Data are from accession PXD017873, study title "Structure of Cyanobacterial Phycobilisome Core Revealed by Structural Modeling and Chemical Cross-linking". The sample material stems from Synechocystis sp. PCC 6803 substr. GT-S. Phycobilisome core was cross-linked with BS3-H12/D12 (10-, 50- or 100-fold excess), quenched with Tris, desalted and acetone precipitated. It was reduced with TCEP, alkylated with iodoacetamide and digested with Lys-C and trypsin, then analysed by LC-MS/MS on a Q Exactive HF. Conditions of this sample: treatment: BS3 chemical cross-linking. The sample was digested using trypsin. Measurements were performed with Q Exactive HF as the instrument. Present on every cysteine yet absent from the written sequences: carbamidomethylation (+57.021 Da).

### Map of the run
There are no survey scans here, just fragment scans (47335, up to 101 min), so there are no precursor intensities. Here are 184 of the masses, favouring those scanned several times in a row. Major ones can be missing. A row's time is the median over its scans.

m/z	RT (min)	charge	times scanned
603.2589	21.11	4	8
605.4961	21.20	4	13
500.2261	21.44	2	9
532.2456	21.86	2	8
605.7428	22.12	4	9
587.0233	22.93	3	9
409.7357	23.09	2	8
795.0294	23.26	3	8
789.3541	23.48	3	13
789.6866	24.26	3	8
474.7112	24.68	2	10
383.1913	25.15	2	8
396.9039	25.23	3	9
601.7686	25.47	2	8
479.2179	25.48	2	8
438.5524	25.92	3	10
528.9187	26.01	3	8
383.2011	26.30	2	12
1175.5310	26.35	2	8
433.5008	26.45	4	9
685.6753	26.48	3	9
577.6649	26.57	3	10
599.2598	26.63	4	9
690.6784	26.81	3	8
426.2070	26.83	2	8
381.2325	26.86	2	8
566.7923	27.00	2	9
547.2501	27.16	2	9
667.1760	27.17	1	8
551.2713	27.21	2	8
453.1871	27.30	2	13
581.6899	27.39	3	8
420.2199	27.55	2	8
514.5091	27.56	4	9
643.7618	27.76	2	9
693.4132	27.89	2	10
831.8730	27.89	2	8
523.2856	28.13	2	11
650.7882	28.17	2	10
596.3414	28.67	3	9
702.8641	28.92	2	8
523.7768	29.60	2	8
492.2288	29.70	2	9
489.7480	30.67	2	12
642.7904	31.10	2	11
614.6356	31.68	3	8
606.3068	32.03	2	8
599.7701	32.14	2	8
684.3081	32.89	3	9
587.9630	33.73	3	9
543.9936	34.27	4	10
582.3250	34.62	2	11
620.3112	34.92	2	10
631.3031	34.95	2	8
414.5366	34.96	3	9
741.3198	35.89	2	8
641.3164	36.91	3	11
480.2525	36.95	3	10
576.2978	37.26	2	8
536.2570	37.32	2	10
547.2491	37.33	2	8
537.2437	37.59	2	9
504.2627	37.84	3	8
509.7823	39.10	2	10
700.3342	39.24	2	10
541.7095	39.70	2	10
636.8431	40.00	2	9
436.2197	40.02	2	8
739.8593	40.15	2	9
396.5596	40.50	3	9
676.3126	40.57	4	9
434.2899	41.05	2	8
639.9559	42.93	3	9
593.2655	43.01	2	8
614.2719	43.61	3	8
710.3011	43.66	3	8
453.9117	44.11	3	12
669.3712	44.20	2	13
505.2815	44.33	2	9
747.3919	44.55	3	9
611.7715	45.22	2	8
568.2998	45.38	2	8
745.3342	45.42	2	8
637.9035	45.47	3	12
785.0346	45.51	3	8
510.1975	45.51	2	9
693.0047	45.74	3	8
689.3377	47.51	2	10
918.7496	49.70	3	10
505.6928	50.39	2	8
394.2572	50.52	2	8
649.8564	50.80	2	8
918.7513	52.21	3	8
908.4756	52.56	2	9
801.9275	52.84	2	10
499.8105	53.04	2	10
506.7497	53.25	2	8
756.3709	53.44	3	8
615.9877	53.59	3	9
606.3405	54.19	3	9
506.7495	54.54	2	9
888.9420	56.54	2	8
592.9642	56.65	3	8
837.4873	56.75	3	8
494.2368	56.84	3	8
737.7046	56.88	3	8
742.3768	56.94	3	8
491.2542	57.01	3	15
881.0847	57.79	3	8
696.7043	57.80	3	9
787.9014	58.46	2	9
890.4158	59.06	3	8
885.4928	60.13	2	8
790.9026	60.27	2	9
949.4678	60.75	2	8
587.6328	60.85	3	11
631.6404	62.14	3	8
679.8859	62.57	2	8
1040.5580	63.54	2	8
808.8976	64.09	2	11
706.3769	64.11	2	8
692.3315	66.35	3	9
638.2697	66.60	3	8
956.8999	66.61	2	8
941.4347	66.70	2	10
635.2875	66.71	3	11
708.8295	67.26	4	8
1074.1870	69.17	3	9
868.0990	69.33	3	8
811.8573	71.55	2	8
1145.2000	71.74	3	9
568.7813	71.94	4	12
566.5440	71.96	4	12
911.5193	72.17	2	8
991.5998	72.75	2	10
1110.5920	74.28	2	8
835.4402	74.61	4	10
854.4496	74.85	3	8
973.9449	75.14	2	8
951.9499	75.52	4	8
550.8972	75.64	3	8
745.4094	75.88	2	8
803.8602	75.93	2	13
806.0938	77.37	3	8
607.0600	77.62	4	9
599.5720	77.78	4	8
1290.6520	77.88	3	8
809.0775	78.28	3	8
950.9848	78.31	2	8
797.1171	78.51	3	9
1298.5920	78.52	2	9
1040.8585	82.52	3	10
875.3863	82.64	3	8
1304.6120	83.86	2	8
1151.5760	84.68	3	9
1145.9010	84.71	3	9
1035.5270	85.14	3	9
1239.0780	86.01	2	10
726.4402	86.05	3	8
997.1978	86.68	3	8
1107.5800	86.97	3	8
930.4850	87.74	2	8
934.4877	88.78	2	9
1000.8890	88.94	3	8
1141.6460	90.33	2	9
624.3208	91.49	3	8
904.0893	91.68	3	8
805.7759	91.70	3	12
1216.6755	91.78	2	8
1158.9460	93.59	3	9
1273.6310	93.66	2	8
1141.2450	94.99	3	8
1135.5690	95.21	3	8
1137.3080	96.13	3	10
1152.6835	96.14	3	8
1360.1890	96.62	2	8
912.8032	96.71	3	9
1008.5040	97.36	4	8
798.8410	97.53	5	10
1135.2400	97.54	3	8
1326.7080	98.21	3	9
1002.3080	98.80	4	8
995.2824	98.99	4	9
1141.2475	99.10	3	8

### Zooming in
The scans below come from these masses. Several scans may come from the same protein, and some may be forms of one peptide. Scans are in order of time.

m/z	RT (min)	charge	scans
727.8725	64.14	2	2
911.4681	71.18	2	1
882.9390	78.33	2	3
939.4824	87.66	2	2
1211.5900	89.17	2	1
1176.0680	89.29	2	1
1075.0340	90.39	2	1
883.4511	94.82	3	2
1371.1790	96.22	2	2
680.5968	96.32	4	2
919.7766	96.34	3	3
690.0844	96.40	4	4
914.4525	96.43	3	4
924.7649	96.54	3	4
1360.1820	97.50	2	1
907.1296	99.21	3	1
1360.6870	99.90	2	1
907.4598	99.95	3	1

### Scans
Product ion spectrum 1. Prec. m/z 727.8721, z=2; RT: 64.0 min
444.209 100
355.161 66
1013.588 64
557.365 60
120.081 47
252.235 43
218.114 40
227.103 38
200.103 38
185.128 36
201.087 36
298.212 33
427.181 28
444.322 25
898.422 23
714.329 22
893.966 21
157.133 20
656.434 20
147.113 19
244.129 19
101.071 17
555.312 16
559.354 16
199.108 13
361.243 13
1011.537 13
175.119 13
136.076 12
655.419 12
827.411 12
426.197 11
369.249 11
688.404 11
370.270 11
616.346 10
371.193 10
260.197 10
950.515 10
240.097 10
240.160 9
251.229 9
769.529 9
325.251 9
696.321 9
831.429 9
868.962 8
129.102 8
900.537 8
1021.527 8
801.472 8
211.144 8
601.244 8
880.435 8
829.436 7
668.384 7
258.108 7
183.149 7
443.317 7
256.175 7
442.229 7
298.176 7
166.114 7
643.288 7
Call: AILAGELDDLPEQA, 0.90
From: ATP synthase subunit beta (atpD, P26527)
Peak identities: 101.07: immonium Q | 157.13: a2 | 185.13: b2 | 200.10: y2-H2O | 201.09: y2-NH3 | 218.11: y2 | 240.10: internal AGE-H2O | 258.11: internal AGE | 298.21: b3 | 355.16: internal PEQ | 369.25: b4 | 371.19: internal LAGE | 426.20: y4-H2O | 427.18: y4-NH3 | 444.21: y4 | 555.31: b6 | 880.44: b9-H2O | 1011.54: b10

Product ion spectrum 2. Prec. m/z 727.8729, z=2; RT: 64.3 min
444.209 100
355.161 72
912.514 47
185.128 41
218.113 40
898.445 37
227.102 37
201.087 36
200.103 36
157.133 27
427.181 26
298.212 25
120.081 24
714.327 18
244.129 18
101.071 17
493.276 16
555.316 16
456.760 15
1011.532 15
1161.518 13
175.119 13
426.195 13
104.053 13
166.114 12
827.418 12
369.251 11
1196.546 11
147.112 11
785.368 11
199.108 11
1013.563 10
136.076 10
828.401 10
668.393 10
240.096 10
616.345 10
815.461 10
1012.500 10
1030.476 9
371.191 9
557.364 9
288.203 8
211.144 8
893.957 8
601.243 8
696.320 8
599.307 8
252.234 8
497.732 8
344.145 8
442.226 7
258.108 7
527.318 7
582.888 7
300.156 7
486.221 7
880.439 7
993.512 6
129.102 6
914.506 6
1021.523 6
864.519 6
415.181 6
Same precursor as scan 1 and at about the same time. Shared peaks include scan 1's b2, b3, b4, b6, b10, y2 and y4.
Call: AILAGELDDLPEQA, 0.99
From: ATP synthase subunit beta (atpD, P26527)
Peak identities: 101.07: immonium Q | 157.13: a2 | 185.13: b2 | 200.10: y2-H2O | 201.09: y2-NH3 | 218.11: y2 | 240.10: internal AGE-H2O | 258.11: internal AGE | 298.21: b3 | 300.16: internal GEL | 344.15: internal LDD | 355.16: internal PEQ | 369.25: b4 | 371.19: internal LAGE | 415.18: internal GELD | 426.20: y4-H2O | 427.18: y4-NH3 | 444.21: y4 | 527.32: a6 | 555.32: b6 | 668.39: b7 | 880.44: b9-H2O | 898.45: b9 | 993.51: b10-H2O | 1011.53: b10

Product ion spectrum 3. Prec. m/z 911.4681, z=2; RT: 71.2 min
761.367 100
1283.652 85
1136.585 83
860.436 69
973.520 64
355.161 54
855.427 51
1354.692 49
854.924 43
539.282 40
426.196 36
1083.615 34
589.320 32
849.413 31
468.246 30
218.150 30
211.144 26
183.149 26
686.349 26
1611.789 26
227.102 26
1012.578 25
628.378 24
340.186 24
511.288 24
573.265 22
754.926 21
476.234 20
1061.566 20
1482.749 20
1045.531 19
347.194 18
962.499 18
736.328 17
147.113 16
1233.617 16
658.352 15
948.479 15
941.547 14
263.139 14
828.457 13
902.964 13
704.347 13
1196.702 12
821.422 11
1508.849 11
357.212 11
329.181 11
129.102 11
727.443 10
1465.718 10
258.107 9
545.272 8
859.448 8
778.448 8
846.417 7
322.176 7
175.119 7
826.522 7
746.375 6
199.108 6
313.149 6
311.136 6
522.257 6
Call: LPEQAFYLVGDIEEAK, 0.99
From: ATP synthase subunit beta (atpD, P26527)
Peak identities: 129.10: y1-H2O | 147.11: y1 | 183.15: a2 | 199.11: internal PE-CO | 211.14: b2 | 218.15: y2 | 227.10: internal PE | 258.11: internal EQ | 322.18: b3-H2O | 329.18: y3-H2O | 340.19: b3 | 347.19: y3 | 355.16: internal PEQ | 426.20: internal PEQA | 468.25: b4 | 476.23: y4 | 511.29: a5 | 522.26: b5-NH3 | 539.28: b5 | 573.27: internal PEQAF | 589.32: y5 | 658.35: a6 | 686.35: b6 | 704.35: y6 | 736.33: internal PEQAFY | 761.37: y7 | 821.42: a7 | 846.42: y15-NH3++ | 849.41: b7 | 854.92: y15++ | 855.43: y15++ 13C | 860.44: y8 | 962.50: b8 | 973.52: y9 | 1061.57: b9 | 1136.59: y10 | 1233.62: b11 | 1283.65: y11 | 1354.69: y12 | 1465.72: y13-NH3 | 1482.75: y13 | 1611.79: y14

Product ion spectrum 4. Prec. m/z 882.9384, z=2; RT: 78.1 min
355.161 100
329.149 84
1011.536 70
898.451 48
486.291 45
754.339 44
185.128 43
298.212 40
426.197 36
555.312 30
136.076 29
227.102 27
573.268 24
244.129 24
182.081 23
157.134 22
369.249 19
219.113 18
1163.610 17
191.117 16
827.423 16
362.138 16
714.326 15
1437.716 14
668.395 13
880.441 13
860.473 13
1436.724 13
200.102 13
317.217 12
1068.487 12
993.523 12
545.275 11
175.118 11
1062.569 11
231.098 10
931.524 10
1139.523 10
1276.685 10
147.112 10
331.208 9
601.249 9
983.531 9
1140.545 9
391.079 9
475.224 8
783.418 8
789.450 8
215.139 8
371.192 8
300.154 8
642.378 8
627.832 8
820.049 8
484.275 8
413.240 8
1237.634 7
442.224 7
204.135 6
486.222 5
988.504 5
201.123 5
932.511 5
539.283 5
Compared with scan 2, the neutral mass is about 310.13 Da heavier. The peaks in common include that scan's b2, b3, b4, b6, b7, b9 and b10. Moved by the same mass: scan 2's y4 to 754.34 (y6 here).
Call: AILAGELDDLPEQAFY, 0.99
From: ATP synthase subunit beta (atpD, P26527)
Peak identities: 136.08: immonium Y | 157.13: a2 | 182.08: y1 | 185.13: b2 | 191.12: internal AF-CO | 200.10: internal QA | 219.11: internal AF | 227.10: internal PE | 298.21: b3 | 300.15: internal GEL | 329.15: y2 | 355.16: internal PEQ | 369.25: b4 | 371.19: internal LAGE | 426.20: internal PEQA | 555.31: b6 | 573.27: internal PEQAF | 668.40: b7 | 754.34: y6 | 783.42: b8 | 880.44: b9-H2O | 898.45: b9 | 993.52: b10-H2O | 1011.54: b10 | 1237.63: b12 | 1436.72: b14 | 1437.72: b14 13C

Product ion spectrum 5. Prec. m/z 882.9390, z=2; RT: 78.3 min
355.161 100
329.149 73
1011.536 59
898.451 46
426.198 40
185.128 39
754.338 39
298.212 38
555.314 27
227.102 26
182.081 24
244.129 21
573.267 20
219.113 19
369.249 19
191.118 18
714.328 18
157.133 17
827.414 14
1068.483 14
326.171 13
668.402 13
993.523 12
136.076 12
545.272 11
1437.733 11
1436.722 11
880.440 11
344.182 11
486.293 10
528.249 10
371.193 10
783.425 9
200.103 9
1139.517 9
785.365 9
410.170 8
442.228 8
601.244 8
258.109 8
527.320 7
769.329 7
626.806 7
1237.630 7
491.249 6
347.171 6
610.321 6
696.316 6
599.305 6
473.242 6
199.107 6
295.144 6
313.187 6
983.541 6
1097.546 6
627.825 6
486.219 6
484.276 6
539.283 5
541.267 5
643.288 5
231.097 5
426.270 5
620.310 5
Same precursor as scan 4 and at about the same time. Shared peaks include scan 4's b8, b9, b10, b12, b14, y1, y2 and y6.
Call: AILAGELDDLPEQAFY, 0.99
From: ATP synthase subunit beta (atpD, P26527)
Peak identities: 136.08: immonium Y | 157.13: a2 | 182.08: y1 | 185.13: b2 | 191.12: internal AF-CO | 199.11: internal PE-CO | 200.10: internal QA | 219.11: internal AF | 227.10: internal PE | 258.11: internal EQ | 298.21: b3 | 326.17: internal DLP | 329.15: y2 | 347.17: internal QAF | 355.16: internal PEQ | 369.25: b4 | 371.19: internal LAGE | 426.20: internal PEQA | 426.27: b5 | 527.32: a6 | 528.25: y4 | 555.31: b6 | 573.27: internal PEQAF | 668.40: b7 | 754.34: y6 | 783.43: b8 | 880.44: b9-H2O | 898.45: b9 | 983.54: a10 | 993.52: b10-H2O | 1011.54: b10 | 1237.63: b12 | 1436.72: b14 | 1437.73: b14 13C

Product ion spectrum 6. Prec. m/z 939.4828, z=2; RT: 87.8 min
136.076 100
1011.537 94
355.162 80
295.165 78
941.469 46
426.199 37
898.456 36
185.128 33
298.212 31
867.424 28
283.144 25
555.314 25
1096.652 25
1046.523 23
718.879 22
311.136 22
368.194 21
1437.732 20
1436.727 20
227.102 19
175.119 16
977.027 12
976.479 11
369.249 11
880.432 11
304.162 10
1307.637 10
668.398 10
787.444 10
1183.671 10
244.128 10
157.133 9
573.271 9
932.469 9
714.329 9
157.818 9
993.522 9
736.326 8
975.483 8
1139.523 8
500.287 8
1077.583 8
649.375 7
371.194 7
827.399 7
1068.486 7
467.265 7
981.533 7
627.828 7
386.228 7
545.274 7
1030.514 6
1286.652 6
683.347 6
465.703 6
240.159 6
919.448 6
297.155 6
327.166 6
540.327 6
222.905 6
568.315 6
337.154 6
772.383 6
Relative to scan 5, the neutral mass is about 113.09 Da heavier. Shared peaks include scan 5's b2, b3, b4, b6, b7, b9, b10 and b14. Shifted by that mass: that scan's y1 to 295.17 (y2 here), y6 to 867.42 (y7 here).
Call: AILAGELDDLPEQAFYL, 0.99
From: ATP synthase subunit beta (atpD, P26527)
Peak identities: 136.08: immonium Y | 157.13: a2 | 185.13: b2 | 227.10: internal PE | 283.14: internal FY-CO | 295.17: y2 | 298.21: b3 | 311.14: internal FY | 355.16: internal PEQ | 369.25: b4 | 371.19: internal LAGE | 426.20: internal PEQA | 555.31: b6 | 668.40: b7 | 736.33: internal PEQAFY | 867.42: y7 | 880.43: b9-H2O | 898.46: b9 | 993.52: b10-H2O | 1011.54: b10 | 1436.73: b14 | 1437.73: b14 13C

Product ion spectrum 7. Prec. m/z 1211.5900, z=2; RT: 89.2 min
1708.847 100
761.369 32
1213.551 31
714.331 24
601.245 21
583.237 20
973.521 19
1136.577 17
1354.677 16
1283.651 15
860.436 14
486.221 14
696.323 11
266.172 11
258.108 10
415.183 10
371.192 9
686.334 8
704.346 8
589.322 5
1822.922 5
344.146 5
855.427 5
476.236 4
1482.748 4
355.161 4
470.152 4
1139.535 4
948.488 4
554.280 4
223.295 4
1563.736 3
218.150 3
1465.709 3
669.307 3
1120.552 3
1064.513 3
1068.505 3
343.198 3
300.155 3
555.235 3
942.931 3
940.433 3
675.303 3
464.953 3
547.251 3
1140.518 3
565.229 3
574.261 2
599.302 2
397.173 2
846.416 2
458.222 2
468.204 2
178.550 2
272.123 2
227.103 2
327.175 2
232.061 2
Compared with scan 3, the neutral mass is about 600.24 Da heavier. Recurring here: that scan's y6, y7, y8, y9, y10, y11, y12 and y13. Moved by the same mass: that scan's b3 to 940.43 (b9 here), b5 to 1139.54 (b11 here).
Call: AGELDDLPEQAFYLVGDIEEAK, 0.99
From: ATP synthase subunit beta (atpD, P26527)
Peak identities: 218.15: y2 | 227.10: internal PE | 258.11: b3 | 272.12: internal VGD | 300.16: internal GEL | 343.20: a4 | 344.15: internal LDD | 355.16: internal PEQ | 371.19: b4 | 415.18: internal GELD | 458.22: y4-H2O | 468.20: b5-H2O | 476.24: y4 | 486.22: b5 | 583.24: b6-H2O | 589.32: y5 | 601.25: b6 | 686.33: y6-H2O | 696.32: b7-H2O | 704.35: y6 | 714.33: b7 | 761.37: y7 | 846.42: y15-NH3++ | 860.44: y8 | 940.43: b9 | 973.52: y9 | 1136.58: y10 | 1139.54: b11 | 1283.65: y11 | 1354.68: y12 | 1465.71: y13-NH3 | 1482.75: y13 | 1708.85: y15

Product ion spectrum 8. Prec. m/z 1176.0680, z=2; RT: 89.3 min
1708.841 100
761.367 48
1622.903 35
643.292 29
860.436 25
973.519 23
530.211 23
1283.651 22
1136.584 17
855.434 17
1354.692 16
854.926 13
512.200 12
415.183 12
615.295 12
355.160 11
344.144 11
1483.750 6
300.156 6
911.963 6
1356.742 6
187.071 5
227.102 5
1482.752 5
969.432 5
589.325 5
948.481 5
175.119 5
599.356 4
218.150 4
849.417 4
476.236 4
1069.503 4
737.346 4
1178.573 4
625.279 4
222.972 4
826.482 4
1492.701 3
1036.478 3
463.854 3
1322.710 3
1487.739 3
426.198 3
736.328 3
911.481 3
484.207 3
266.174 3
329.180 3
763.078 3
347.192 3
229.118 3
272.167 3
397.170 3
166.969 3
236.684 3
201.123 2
Compared with scan 7, the neutral mass is about 71.04 Da lighter. Recurring here: scan 7's y7, y8, y9, y10, y11, y12, y13 and y15. Shifted by that mass: scan 7's b4 to 300.16 (b3 here), b5 to 415.18 (b4 here), b6 to 530.21 (b5 here), b7 to 643.29 (b6 here).
Call: GELDDLPEQAFYLVGDIEEAK, 0.99
From: ATP synthase subunit beta (atpD, P26527)
Peak identities: 187.07: b2 | 201.12: y2-NH3 | 218.15: y2 | 227.10: internal PE | 229.12: internal LD | 300.16: b3 | 329.18: y3-H2O | 344.14: internal LDD | 347.19: y3 | 355.16: internal PEQ | 397.17: b4-H2O | 415.18: b4 | 426.20: internal PEQA | 476.24: y4 | 512.20: b5-H2O | 530.21: b5 | 589.33: y5 | 615.30: a6 | 625.28: b6-H2O | 643.29: b6 | 736.33: internal PEQAFY | 761.37: y7 | 854.93: y15++ | 855.43: y15++ 13C | 860.44: y8 | 973.52: y9 | 1136.58: y10 | 1283.65: y11 | 1354.69: y12 | 1482.75: y13 | 1483.75: y13 13C | 1708.84: y15

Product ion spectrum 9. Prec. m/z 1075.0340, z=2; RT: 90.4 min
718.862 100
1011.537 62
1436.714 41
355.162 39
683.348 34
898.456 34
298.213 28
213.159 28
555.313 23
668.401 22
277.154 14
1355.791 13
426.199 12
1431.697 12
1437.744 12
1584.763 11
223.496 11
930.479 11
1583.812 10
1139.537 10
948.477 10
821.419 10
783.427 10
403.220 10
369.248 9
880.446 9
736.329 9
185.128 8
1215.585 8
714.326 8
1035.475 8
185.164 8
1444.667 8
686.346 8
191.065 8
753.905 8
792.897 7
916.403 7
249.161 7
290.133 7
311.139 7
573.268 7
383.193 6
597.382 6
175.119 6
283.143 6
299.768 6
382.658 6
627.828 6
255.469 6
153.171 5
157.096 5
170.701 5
Compared with scan 6, the neutral mass is about 271.10 Da heavier. The peaks in common include that scan's b2, b3, b4, b6, b7, b9, b10 and b14.
Call: AILAGELDDLPEQAFYLVGD, 0.99
From: ATP synthase subunit beta (atpD, P26527)
Peak identities: 185.13: b2 | 191.07: y2 | 290.13: y3 | 298.21: b3 | 355.16: internal PEQ | 369.25: b4 | 403.22: y4 | 426.20: internal PEQA | 555.31: b6 | 573.27: internal PEQAF | 668.40: b7 | 736.33: internal PEQAFY | 783.43: b8 | 880.45: b9-H2O | 898.46: b9 | 1011.54: b10 | 1436.71: b14 | 1583.81: b15

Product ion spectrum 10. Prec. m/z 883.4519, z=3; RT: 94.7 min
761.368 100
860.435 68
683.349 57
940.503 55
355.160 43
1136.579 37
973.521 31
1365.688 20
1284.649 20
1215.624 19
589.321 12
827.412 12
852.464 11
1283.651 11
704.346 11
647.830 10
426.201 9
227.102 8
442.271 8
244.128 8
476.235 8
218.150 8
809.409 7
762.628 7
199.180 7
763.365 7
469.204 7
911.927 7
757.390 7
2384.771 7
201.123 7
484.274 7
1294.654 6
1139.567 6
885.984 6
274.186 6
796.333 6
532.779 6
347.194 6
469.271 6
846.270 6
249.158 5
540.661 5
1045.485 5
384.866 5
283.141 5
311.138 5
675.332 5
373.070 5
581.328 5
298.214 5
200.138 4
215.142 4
Compared with scan 7, this peptide measures about 226.17 Da heavier. Recurring here: that scan's y4, y5, y6, y7, y8, y9, y10 and y11. Moved by the same mass: scan 7's b3 to 484.27 (b5 here), b6 to 827.41 (b8 here), b7 to 940.50 (b9 here), b11 to 1365.69 (b13 here).
Call: ILAGELDDLPEQAFYLVGDIEEAK, 0.99
From: ATP synthase subunit beta (atpD, P26527)
Peak identities: 199.18: a2 | 200.14: y2-H2O | 201.12: y2-NH3 | 218.15: y2 | 227.10: internal PE | 298.21: b3 | 311.14: internal FY | 347.19: y3 | 355.16: internal PEQ | 426.20: internal PEQA | 476.24: y4 | 484.27: b5 | 589.32: y5 | 704.35: y6 | 761.37: y7 | 809.41: b8-H2O | 827.41: b8 | 860.44: y8 | 940.50: b9 | 973.52: y9 | 1136.58: y10 | 1283.65: y11 | 1294.65: b12 | 1365.69: b13

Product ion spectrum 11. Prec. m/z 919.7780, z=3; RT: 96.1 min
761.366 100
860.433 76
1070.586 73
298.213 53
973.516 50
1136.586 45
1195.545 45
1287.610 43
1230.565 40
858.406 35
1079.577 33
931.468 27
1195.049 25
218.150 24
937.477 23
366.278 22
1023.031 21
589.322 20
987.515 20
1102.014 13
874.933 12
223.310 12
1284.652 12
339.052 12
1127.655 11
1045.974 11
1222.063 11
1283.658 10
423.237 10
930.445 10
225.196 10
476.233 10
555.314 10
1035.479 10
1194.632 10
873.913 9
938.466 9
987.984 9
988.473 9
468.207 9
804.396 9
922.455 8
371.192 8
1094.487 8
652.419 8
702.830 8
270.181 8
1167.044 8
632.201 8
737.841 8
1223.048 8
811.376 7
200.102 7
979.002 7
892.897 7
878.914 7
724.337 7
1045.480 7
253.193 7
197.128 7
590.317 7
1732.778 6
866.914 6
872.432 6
Against scan 10, this peptide measures about 108.98 Da heavier. Shared peaks include scan 10's y2, y4, y5, y7, y8, y9, y10 and y11.
Call: AILAGELDDLPEQAFYLVGDIEEAK, carrying a calcium ion in place of two protons (+37.947 Da) at an undetermined site, 0.90
From: ATP synthase subunit beta (atpD, P26527)
Peak identities: 200.10: internal QA | 218.15: y2 | 270.18: internal LVG | 298.21: b3 | 371.19: internal LAGE | 476.23: y4 | 555.31: b6 | 589.32: y5 | 761.37: y7 | 858.41: y23+++ | 860.43: y8 | 873.91: y15++ | 930.45: y16++ | 973.52: y9 | 1045.48: y18++ | 1045.97: y18++ 13C | 1102.01: y19++ | 1136.59: y10 | 1195.05: y21++ | 1195.55: y21++ 13C | 1222.06: y22-NH3++ | 1230.57: y22++ | 1283.66: y11 | 1284.65: y11 13C

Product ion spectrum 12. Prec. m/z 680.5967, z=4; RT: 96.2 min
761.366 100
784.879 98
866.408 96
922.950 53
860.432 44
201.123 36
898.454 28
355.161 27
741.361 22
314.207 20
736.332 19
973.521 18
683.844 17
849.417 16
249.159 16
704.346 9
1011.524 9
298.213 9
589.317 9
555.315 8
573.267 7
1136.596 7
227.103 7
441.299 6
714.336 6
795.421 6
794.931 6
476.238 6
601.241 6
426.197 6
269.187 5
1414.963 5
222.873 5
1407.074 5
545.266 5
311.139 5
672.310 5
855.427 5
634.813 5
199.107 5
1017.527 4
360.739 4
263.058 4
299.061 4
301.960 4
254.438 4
Relative to scan 11, the neutral mass is about 37.95 Da lighter. The peaks in common include scan 11's b3, b6, y4, y5, y7, y8, y9 and y10.
Call: AILAGELDDLPEQAFYLVGDIEEAK, 0.90
From: ATP synthase subunit beta (atpD, P26527)
Peak identities: 201.12: y2-NH3 | 298.21: b3 | 355.16: internal PEQ | 426.20: internal PEQA | 476.24: y4 | 555.32: b6 | 573.27: internal PEQAF | 589.32: y5 | 704.35: y6 | 736.33: internal PEQAFY | 761.37: y7 | 860.43: y8 | 898.45: b9 | 973.52: y9 | 1011.52: b10 | 1136.60: y10

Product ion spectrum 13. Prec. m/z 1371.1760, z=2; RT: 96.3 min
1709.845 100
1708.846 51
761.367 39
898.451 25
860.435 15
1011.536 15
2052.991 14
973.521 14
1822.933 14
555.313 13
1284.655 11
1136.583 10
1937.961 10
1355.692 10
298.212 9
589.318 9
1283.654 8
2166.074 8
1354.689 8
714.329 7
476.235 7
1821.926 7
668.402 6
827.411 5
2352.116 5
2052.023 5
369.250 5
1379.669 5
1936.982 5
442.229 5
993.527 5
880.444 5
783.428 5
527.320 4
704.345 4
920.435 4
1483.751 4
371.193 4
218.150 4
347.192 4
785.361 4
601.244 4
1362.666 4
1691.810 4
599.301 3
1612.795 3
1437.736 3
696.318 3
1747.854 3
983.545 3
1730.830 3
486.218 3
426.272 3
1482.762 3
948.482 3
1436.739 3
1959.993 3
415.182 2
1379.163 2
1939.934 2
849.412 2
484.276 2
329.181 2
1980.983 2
Against scan 12, this peptide measures about 21.98 Da heavier. The peaks in common include that scan's b6, y4, y5, y6, y7, y8, y9 and y10. Moved by the same mass: that scan's b9 to 920.44.
Call: AILAGELDDLPEQAFYLVGDIEEAK with a sodium ion in place of a proton (+21.982 Da); the site is not settled, 0.90
From: ATP synthase subunit beta (atpD, P26527)
Peak identities: 218.15: y2 | 298.21: b3 | 329.18: y3-H2O | 347.19: y3 | 369.25: b4 | 371.19: internal LAGE | 415.18: internal GDIE | 426.27: b5 | 476.24: y4 | 527.32: a6 | 555.31: b6 | 589.32: y5 | 668.40: b7 | 704.35: y6 | 761.37: y7 | 860.44: y8 | 920.44: b9 | 973.52: y9 | 1136.58: y10 | 1283.65: y11 | 1284.66: y11 13C | 1354.69: y12 | 1355.69: y12 13C | 1362.67: p-NH3++ | 1691.81: y15-NH3 | 1708.85: y15 | 1709.85: y15 13C | 1821.93: y16 | 1822.93: y16 13C | 1980.98: b18

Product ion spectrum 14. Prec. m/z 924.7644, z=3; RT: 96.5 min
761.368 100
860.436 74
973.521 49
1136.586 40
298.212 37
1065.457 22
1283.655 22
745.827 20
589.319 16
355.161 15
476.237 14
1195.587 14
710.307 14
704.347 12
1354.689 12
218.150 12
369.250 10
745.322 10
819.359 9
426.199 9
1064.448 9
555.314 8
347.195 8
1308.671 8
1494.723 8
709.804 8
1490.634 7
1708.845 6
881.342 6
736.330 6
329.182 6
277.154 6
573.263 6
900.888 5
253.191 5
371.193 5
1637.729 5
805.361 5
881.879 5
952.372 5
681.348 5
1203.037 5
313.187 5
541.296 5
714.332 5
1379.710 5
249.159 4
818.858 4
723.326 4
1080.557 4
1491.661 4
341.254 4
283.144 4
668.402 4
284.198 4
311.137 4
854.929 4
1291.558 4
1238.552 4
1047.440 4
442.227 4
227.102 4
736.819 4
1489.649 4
Compared with scan 12, the neutral mass is about 52.91 Da heavier. Recurring here: scan 12's b6, y4, y5, y6, y7, y8, y9 and y10. Shifted by that mass: scan 12's b10 to 1064.45.
Call: AILAGELDDLPEQAFYLVGDIEEAK with an iron(III) ion in place of three protons (+52.911 Da); the site is not settled, 0.90
From: ATP synthase subunit beta (atpD, P26527)
Peak identities: 218.15: y2 | 227.10: internal PE | 249.16: internal YL-CO | 277.15: internal YL | 283.14: internal FY-CO | 298.21: b3 | 311.14: internal FY | 329.18: y3-H2O | 341.25: a4 | 347.20: y3 | 355.16: internal PEQ | 369.25: b4 | 371.19: internal LAGE | 426.20: internal PEQA | 476.24: y4 | 555.31: b6 | 573.26: internal PEQAF | 589.32: y5 | 668.40: b7 | 704.35: y6 | 736.33: internal PEQAFY | 761.37: y7 | 854.93: y15++ | 860.44: y8 | 973.52: y9 | 1064.45: b10 | 1136.59: y10 | 1283.66: y11 | 1354.69: y12 | 1489.65: b14 | 1708.85: y15

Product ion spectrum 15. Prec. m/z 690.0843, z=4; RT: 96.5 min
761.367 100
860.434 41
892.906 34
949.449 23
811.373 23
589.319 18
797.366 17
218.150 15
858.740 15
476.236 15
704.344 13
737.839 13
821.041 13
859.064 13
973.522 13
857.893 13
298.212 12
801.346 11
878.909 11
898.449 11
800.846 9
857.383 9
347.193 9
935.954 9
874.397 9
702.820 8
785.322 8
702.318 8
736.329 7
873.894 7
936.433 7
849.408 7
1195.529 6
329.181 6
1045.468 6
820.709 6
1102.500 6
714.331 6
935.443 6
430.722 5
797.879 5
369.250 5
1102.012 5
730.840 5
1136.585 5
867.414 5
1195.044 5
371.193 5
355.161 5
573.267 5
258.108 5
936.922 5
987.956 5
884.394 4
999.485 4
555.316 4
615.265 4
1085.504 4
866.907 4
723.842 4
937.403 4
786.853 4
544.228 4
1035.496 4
Same neutral mass as scan 11, in a different charge state and at about the same time. Shared peaks include scan 11's y7, y8, y9, y10, y15++, y18++, y19++ and y21++.
Call: AILAGELDDLPEQAFYLVGDIEEAK and a calcium ion in place of two protons (+37.947 Da), position not fixed by the fragments, 0.90
From: ATP synthase subunit beta (atpD, P26527)
Peak identities: 218.15: y2 | 258.11: internal AGE | 298.21: b3 | 329.18: y3-H2O | 347.19: y3 | 369.25: b4 | 371.19: internal LAGE | 430.72: y8++ | 476.24: y4 | 555.32: b6 | 589.32: y5 | 704.34: y6 | 761.37: y7 | 860.43: y8 | 873.89: y15++ | 874.40: y15++ 13C | 898.45: b9 | 973.52: y9 | 987.96: y17++ | 1045.47: y18++ | 1102.01: y19++ | 1136.59: y10 | 1195.04: y21++

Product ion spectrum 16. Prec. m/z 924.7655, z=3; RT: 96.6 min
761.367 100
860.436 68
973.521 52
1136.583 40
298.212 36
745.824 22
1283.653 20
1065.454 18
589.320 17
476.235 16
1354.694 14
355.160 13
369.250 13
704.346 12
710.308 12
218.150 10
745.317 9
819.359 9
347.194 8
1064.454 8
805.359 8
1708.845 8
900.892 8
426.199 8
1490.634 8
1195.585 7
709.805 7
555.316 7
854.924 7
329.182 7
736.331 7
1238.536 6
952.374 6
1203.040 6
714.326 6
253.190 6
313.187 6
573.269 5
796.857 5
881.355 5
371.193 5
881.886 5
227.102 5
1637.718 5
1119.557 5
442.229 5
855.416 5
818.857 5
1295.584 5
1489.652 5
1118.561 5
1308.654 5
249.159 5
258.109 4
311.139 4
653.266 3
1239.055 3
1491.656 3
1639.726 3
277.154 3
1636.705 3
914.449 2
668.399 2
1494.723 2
Same precursor as scan 14 and at about the same time. Shared peaks include that scan's y7, y8, y9, y10, y11, y12, y15 and y15++.
Call: AILAGELDDLPEQAFYLVGDIEEAK with an iron(III) ion in place of three protons (+52.911 Da) (unlocalised), 0.90
From: ATP synthase subunit beta (atpD, P26527)
Peak identities: 218.15: y2 | 227.10: internal PE | 249.16: internal YL-CO | 258.11: internal EQ | 277.15: internal YL | 298.21: b3 | 311.14: internal FY | 329.18: y3-H2O | 347.19: y3 | 355.16: internal PEQ | 369.25: b4 | 371.19: internal LAGE | 426.20: internal PEQA | 476.24: y4 | 555.32: b6 | 573.27: internal PEQAF | 589.32: y5 | 668.40: b7 | 704.35: y6 | 736.33: internal PEQAFY | 761.37: y7 | 854.92: y15++ | 860.44: y8 | 973.52: y9 | 1064.45: b10 | 1119.56: y10-NH3 | 1136.58: y10 | 1283.65: y11 | 1354.69: y12 | 1489.65: b14 | 1636.71: b15 | 1708.85: y15

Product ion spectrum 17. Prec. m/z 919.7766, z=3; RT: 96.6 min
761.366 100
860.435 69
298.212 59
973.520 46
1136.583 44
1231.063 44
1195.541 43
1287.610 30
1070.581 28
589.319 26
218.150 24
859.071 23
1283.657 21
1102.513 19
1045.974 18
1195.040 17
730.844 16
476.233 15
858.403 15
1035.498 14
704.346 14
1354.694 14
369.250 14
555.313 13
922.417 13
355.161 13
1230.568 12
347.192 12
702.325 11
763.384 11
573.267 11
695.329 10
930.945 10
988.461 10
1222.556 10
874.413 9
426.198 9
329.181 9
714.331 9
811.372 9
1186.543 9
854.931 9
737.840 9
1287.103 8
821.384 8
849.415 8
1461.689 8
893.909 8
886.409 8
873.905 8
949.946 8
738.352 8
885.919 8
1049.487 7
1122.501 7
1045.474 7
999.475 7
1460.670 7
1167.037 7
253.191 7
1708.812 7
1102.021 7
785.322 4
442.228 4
Same neutral mass as scan 15, at another charge and at about the same time. A modification may sit on another residue here, which would move the fragments between the two sites. Recurring here: that scan's y6, y7, y8, y9, y10, y18++, y19++ and y21++.
Call: AILAGELDDLPEQAFYLVGDIEEAK and a calcium ion in place of two protons (+37.947 Da), position not fixed by the fragments, 0.90
From: ATP synthase subunit beta (atpD, P26527)
Peak identities: 218.15: y2 | 298.21: b3 | 329.18: y3-H2O | 347.19: y3 | 355.16: internal PEQ | 369.25: b4 | 426.20: internal PEQA | 476.23: y4 | 555.31: b6 | 573.27: internal PEQAF | 589.32: y5 | 704.35: y6 | 761.37: y7 | 854.93: y15++ | 858.40: y23+++ | 860.44: y8 | 973.52: y9 | 1045.47: y18++ | 1049.49: b10 | 1102.02: y19++ | 1136.58: y10 | 1186.54: y21-NH3++ | 1195.04: y21++ | 1195.54: y21++ 13C | 1230.57: y22++ | 1283.66: y11 | 1287.10: y23++ | 1354.69: y12

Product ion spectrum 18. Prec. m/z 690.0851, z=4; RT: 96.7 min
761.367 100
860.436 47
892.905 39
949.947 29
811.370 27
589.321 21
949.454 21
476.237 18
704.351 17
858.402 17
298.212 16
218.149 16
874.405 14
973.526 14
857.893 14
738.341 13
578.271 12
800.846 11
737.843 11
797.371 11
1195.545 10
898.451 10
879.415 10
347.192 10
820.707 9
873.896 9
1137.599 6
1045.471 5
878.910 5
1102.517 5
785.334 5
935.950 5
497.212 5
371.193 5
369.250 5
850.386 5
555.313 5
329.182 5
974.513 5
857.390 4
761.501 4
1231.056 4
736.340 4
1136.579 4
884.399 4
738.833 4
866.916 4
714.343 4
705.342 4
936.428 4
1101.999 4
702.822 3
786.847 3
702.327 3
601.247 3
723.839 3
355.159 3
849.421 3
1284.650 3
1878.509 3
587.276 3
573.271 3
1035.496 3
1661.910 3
The same neutral mass as scan 11, at another charge. Recurring here: that scan's y5, y7, y8, y9, y10, y15++, y18++ and y19++.
Call: AILAGELDDLPEQAFYLVGDIEEAK plus a calcium ion in place of two protons (+37.947 Da), site not determined, 0.90
From: ATP synthase subunit beta (atpD, P26527)
Peak identities: 218.15: y2 | 298.21: b3 | 329.18: y3-H2O | 347.19: y3 | 369.25: b4 | 371.19: internal LAGE | 476.24: y4 | 555.31: b6 | 589.32: y5 | 704.35: y6 | 761.37: y7 | 860.44: y8 | 873.90: y15++ | 874.41: y15++ 13C | 898.45: b9 | 973.53: y9 | 1045.47: y18++ | 1102.00: y19++ | 1136.58: y10

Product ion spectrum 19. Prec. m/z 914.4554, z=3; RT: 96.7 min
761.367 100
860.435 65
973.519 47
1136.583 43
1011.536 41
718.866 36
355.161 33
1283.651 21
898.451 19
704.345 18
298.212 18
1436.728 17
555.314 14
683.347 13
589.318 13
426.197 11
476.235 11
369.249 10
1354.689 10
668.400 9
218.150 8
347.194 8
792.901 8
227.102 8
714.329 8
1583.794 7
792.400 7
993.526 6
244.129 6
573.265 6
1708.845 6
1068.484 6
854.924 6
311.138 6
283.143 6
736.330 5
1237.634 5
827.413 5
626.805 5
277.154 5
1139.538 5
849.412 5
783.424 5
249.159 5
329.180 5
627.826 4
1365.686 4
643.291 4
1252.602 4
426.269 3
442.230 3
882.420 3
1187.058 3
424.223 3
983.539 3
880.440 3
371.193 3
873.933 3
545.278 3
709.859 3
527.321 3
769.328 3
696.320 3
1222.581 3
Call: not identified

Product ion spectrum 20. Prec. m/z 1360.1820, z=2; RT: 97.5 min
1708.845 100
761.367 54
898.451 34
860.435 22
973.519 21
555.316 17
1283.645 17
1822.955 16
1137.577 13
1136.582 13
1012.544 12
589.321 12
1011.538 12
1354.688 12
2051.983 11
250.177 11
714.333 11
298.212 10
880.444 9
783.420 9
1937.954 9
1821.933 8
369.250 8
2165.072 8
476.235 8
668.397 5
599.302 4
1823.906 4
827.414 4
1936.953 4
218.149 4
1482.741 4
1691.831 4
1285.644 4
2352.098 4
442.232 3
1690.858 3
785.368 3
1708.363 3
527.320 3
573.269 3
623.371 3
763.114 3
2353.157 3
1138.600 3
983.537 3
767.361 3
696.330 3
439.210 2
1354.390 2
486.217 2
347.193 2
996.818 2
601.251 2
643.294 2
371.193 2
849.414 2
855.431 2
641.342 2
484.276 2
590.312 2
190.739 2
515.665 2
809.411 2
Same neutral mass as scan 12, in a different charge state. Recurring here: scan 12's b9, b10, y4, y5, y7, y8, y9 and y10.
Call: AILAGELDDLPEQAFYLVGDIEEAK, 0.90
From: ATP synthase subunit beta (atpD, P26527)
Peak identities: 218.15: y2 | 298.21: b3 | 347.19: y3 | 369.25: b4 | 371.19: internal LAGE | 476.24: y4 | 527.32: a6 | 555.32: b6 | 573.27: internal PEQAF | 589.32: y5 | 668.40: b7 | 761.37: y7 | 783.42: b8 | 860.44: y8 | 880.44: b9-H2O | 898.45: b9 | 973.52: y9 | 983.54: a10 | 1011.54: b10 | 1012.54: b10 13C | 1136.58: y10 | 1137.58: y10 13C | 1283.65: y11 | 1354.69: y12 | 1482.74: y13 | 1708.85: y15 | 1821.93: y16 | 1936.95: y17 | 1937.95: y17 13C | 2051.98: y18 | 2165.07: y19

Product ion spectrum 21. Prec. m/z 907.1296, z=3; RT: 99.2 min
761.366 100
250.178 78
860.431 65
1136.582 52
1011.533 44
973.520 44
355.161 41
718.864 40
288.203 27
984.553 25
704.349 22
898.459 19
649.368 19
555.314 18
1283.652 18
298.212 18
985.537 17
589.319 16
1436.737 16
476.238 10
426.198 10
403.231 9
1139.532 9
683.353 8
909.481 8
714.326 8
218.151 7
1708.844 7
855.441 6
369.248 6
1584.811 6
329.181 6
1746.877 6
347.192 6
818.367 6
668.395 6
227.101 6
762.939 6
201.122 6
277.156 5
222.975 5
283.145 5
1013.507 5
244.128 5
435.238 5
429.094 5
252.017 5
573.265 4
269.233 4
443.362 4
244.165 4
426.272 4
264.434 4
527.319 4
The same neutral mass as scan 12, in a different charge state, but 3 min later. The peaks in common include scan 12's b10, y4, y5, y6, y7, y8, y9 and y10.
Call: AILAGELDDLPEQAFYLVGDIEEAK, 0.99
From: ATP synthase subunit beta (atpD, P26527)
Peak identities: 201.12: y2-NH3 | 218.15: y2 | 227.10: internal PE | 277.16: internal YL | 298.21: b3 | 329.18: y3-H2O | 347.19: y3 | 355.16: internal PEQ | 369.25: b4 | 426.20: internal PEQA | 426.27: b5 | 476.24: y4 | 527.32: a6 | 555.31: b6 | 573.27: internal PEQAF | 589.32: y5 | 668.40: b7 | 704.35: y6 | 761.37: y7 | 860.43: y8 | 898.46: b9 | 973.52: y9 | 1011.53: b10 | 1136.58: y10 | 1283.65: y11 | 1436.74: b14 | 1708.84: y15 | 1746.88: b16

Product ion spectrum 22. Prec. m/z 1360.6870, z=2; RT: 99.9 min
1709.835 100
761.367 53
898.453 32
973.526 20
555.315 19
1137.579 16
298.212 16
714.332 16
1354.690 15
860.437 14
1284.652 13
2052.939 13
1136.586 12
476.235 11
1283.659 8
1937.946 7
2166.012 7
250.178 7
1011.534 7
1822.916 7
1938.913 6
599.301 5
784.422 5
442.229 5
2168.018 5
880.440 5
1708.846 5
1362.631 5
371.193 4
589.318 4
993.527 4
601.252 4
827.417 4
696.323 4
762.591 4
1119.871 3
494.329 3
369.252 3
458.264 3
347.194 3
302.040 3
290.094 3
Compared with scan 21, the neutral mass is about 0.99 Da heavier. Recurring here: that scan's y3, y4, y5, y7, y8, y9, y10 and y11. Shifted by that mass: scan 21's y15 to 1709.84.
Call: AILAGELDDLPEQ(+0.98)AFYLVGDIEEAK, 0.95
From: ATP synthase subunit beta (atpD, P26527)
Peak identities: 298.21: b3 | 347.19: y3 | 369.25: b4 | 371.19: internal LAGE | 476.24: y4 | 555.32: b6 | 589.32: y5 | 761.37: y7 | 860.44: y8 | 880.44: b9-H2O | 898.45: b9 | 973.53: y9 | 993.53: b10-H2O | 1011.53: b10 | 1136.59: y10 | 1283.66: y11 | 1354.69: y12 | 1709.84: y15 | 1822.92: y16 | 1937.95: y17 | 2052.94: y18

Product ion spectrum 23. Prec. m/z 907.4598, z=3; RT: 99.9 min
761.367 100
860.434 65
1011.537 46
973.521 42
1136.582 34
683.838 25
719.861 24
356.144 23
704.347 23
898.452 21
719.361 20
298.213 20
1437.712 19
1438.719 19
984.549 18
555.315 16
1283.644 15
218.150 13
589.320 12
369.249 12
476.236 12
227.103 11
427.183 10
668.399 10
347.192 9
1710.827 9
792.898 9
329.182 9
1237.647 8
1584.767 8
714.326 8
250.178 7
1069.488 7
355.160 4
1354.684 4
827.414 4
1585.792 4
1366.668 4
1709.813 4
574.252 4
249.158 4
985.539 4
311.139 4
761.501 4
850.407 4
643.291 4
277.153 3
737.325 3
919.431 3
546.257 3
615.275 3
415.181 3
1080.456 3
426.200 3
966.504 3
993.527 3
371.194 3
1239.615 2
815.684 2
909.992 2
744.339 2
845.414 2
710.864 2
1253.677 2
Same neutral mass as scan 22, in a different charge state and at about the same time. Recurring here: scan 22's y5, y7, y8, y9, y10, y11, y12 and y15.
Call: AILAGELDDLPEQ(+0.98)AFYLVGDIEEAK, 0.95
From: ATP synthase subunit beta (atpD, P26527)
Peak identities: 218.15: y2 | 227.10: internal PE | 249.16: internal YL-CO | 277.15: internal YL | 298.21: b3 | 311.14: internal FY | 329.18: y3-H2O | 347.19: y3 | 356.14: internal PEQ(+0.98) | 369.25: b4 | 371.19: internal LAGE | 415.18: internal GELD | 427.18: internal PEQ(+0.98)A | 476.24: y4 | 555.32: b6 | 574.25: internal PEQ(+0.98)AF | 589.32: y5 | 668.40: b7 | 704.35: y6 | 744.34: y7-NH3 | 761.37: y7 | 860.43: y8 | 898.45: b9 | 973.52: y9 | 993.53: b10-H2O | 1011.54: b10 | 1136.58: y10 | 1283.64: y11 | 1354.68: y12 | 1366.67: b13 | 1437.71: b14 | 1438.72: b14 13C | 1584.77: b15 | 1709.81: y15

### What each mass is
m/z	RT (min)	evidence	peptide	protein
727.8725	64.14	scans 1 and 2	AILAGELDDLPEQA	atpD
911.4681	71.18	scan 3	LPEQAFYLVGDIEEAK	atpD
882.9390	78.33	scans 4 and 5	AILAGELDDLPEQAFY	atpD
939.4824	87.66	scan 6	AILAGELDDLPEQAFYL	atpD
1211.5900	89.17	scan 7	AGELDDLPEQAFYLVGDIEEAK	atpD
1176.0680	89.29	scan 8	GELDDLPEQAFYLVGDIEEAK	atpD
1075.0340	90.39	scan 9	AILAGELDDLPEQAFYLVGD	atpD
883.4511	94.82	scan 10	ILAGELDDLPEQAFYLVGDIEEAK	atpD
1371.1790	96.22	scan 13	AILAGELDDLPEQAFYLVGDIEEAK plus a sodium ion in place of a proton (+21.982 Da), site not determined	atpD
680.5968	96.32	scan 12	AILAGELDDLPEQAFYLVGDIEEAK	atpD
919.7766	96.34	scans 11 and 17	AILAGELDDLPEQAFYLVGDIEEAK with a calcium ion in place of two protons (+37.947 Da); the site is not settled	atpD
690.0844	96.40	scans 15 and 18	AILAGELDDLPEQAFYLVGDIEEAK + a calcium ion in place of two protons (+37.947 Da) (site open)	atpD
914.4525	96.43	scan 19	unknown	-
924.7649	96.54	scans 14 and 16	AILAGELDDLPEQAFYLVGDIEEAK and an iron(III) ion in place of three protons (+52.911 Da), position not fixed by the fragments	atpD
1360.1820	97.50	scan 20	AILAGELDDLPEQAFYLVGDIEEAK	atpD
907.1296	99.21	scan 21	AILAGELDDLPEQAFYLVGDIEEAK	atpD
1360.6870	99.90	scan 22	AILAGELDDLPEQ(+0.98)AFYLVGDIEEAK	atpD
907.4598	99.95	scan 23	AILAGELDDLPEQ(+0.98)AFYLVGDIEEAK	atpD

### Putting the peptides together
- Scans 1, 2, 3, 4, 5, 6, 7, 8, 9, 10, 11, 12, 13, 14, 15, 16, 17, 18, 20, 21, 22 and 23: 9 peptides of ATP synthase subunit beta (atpD, P26527). These scans cover residues 450-474 of its 483 residues.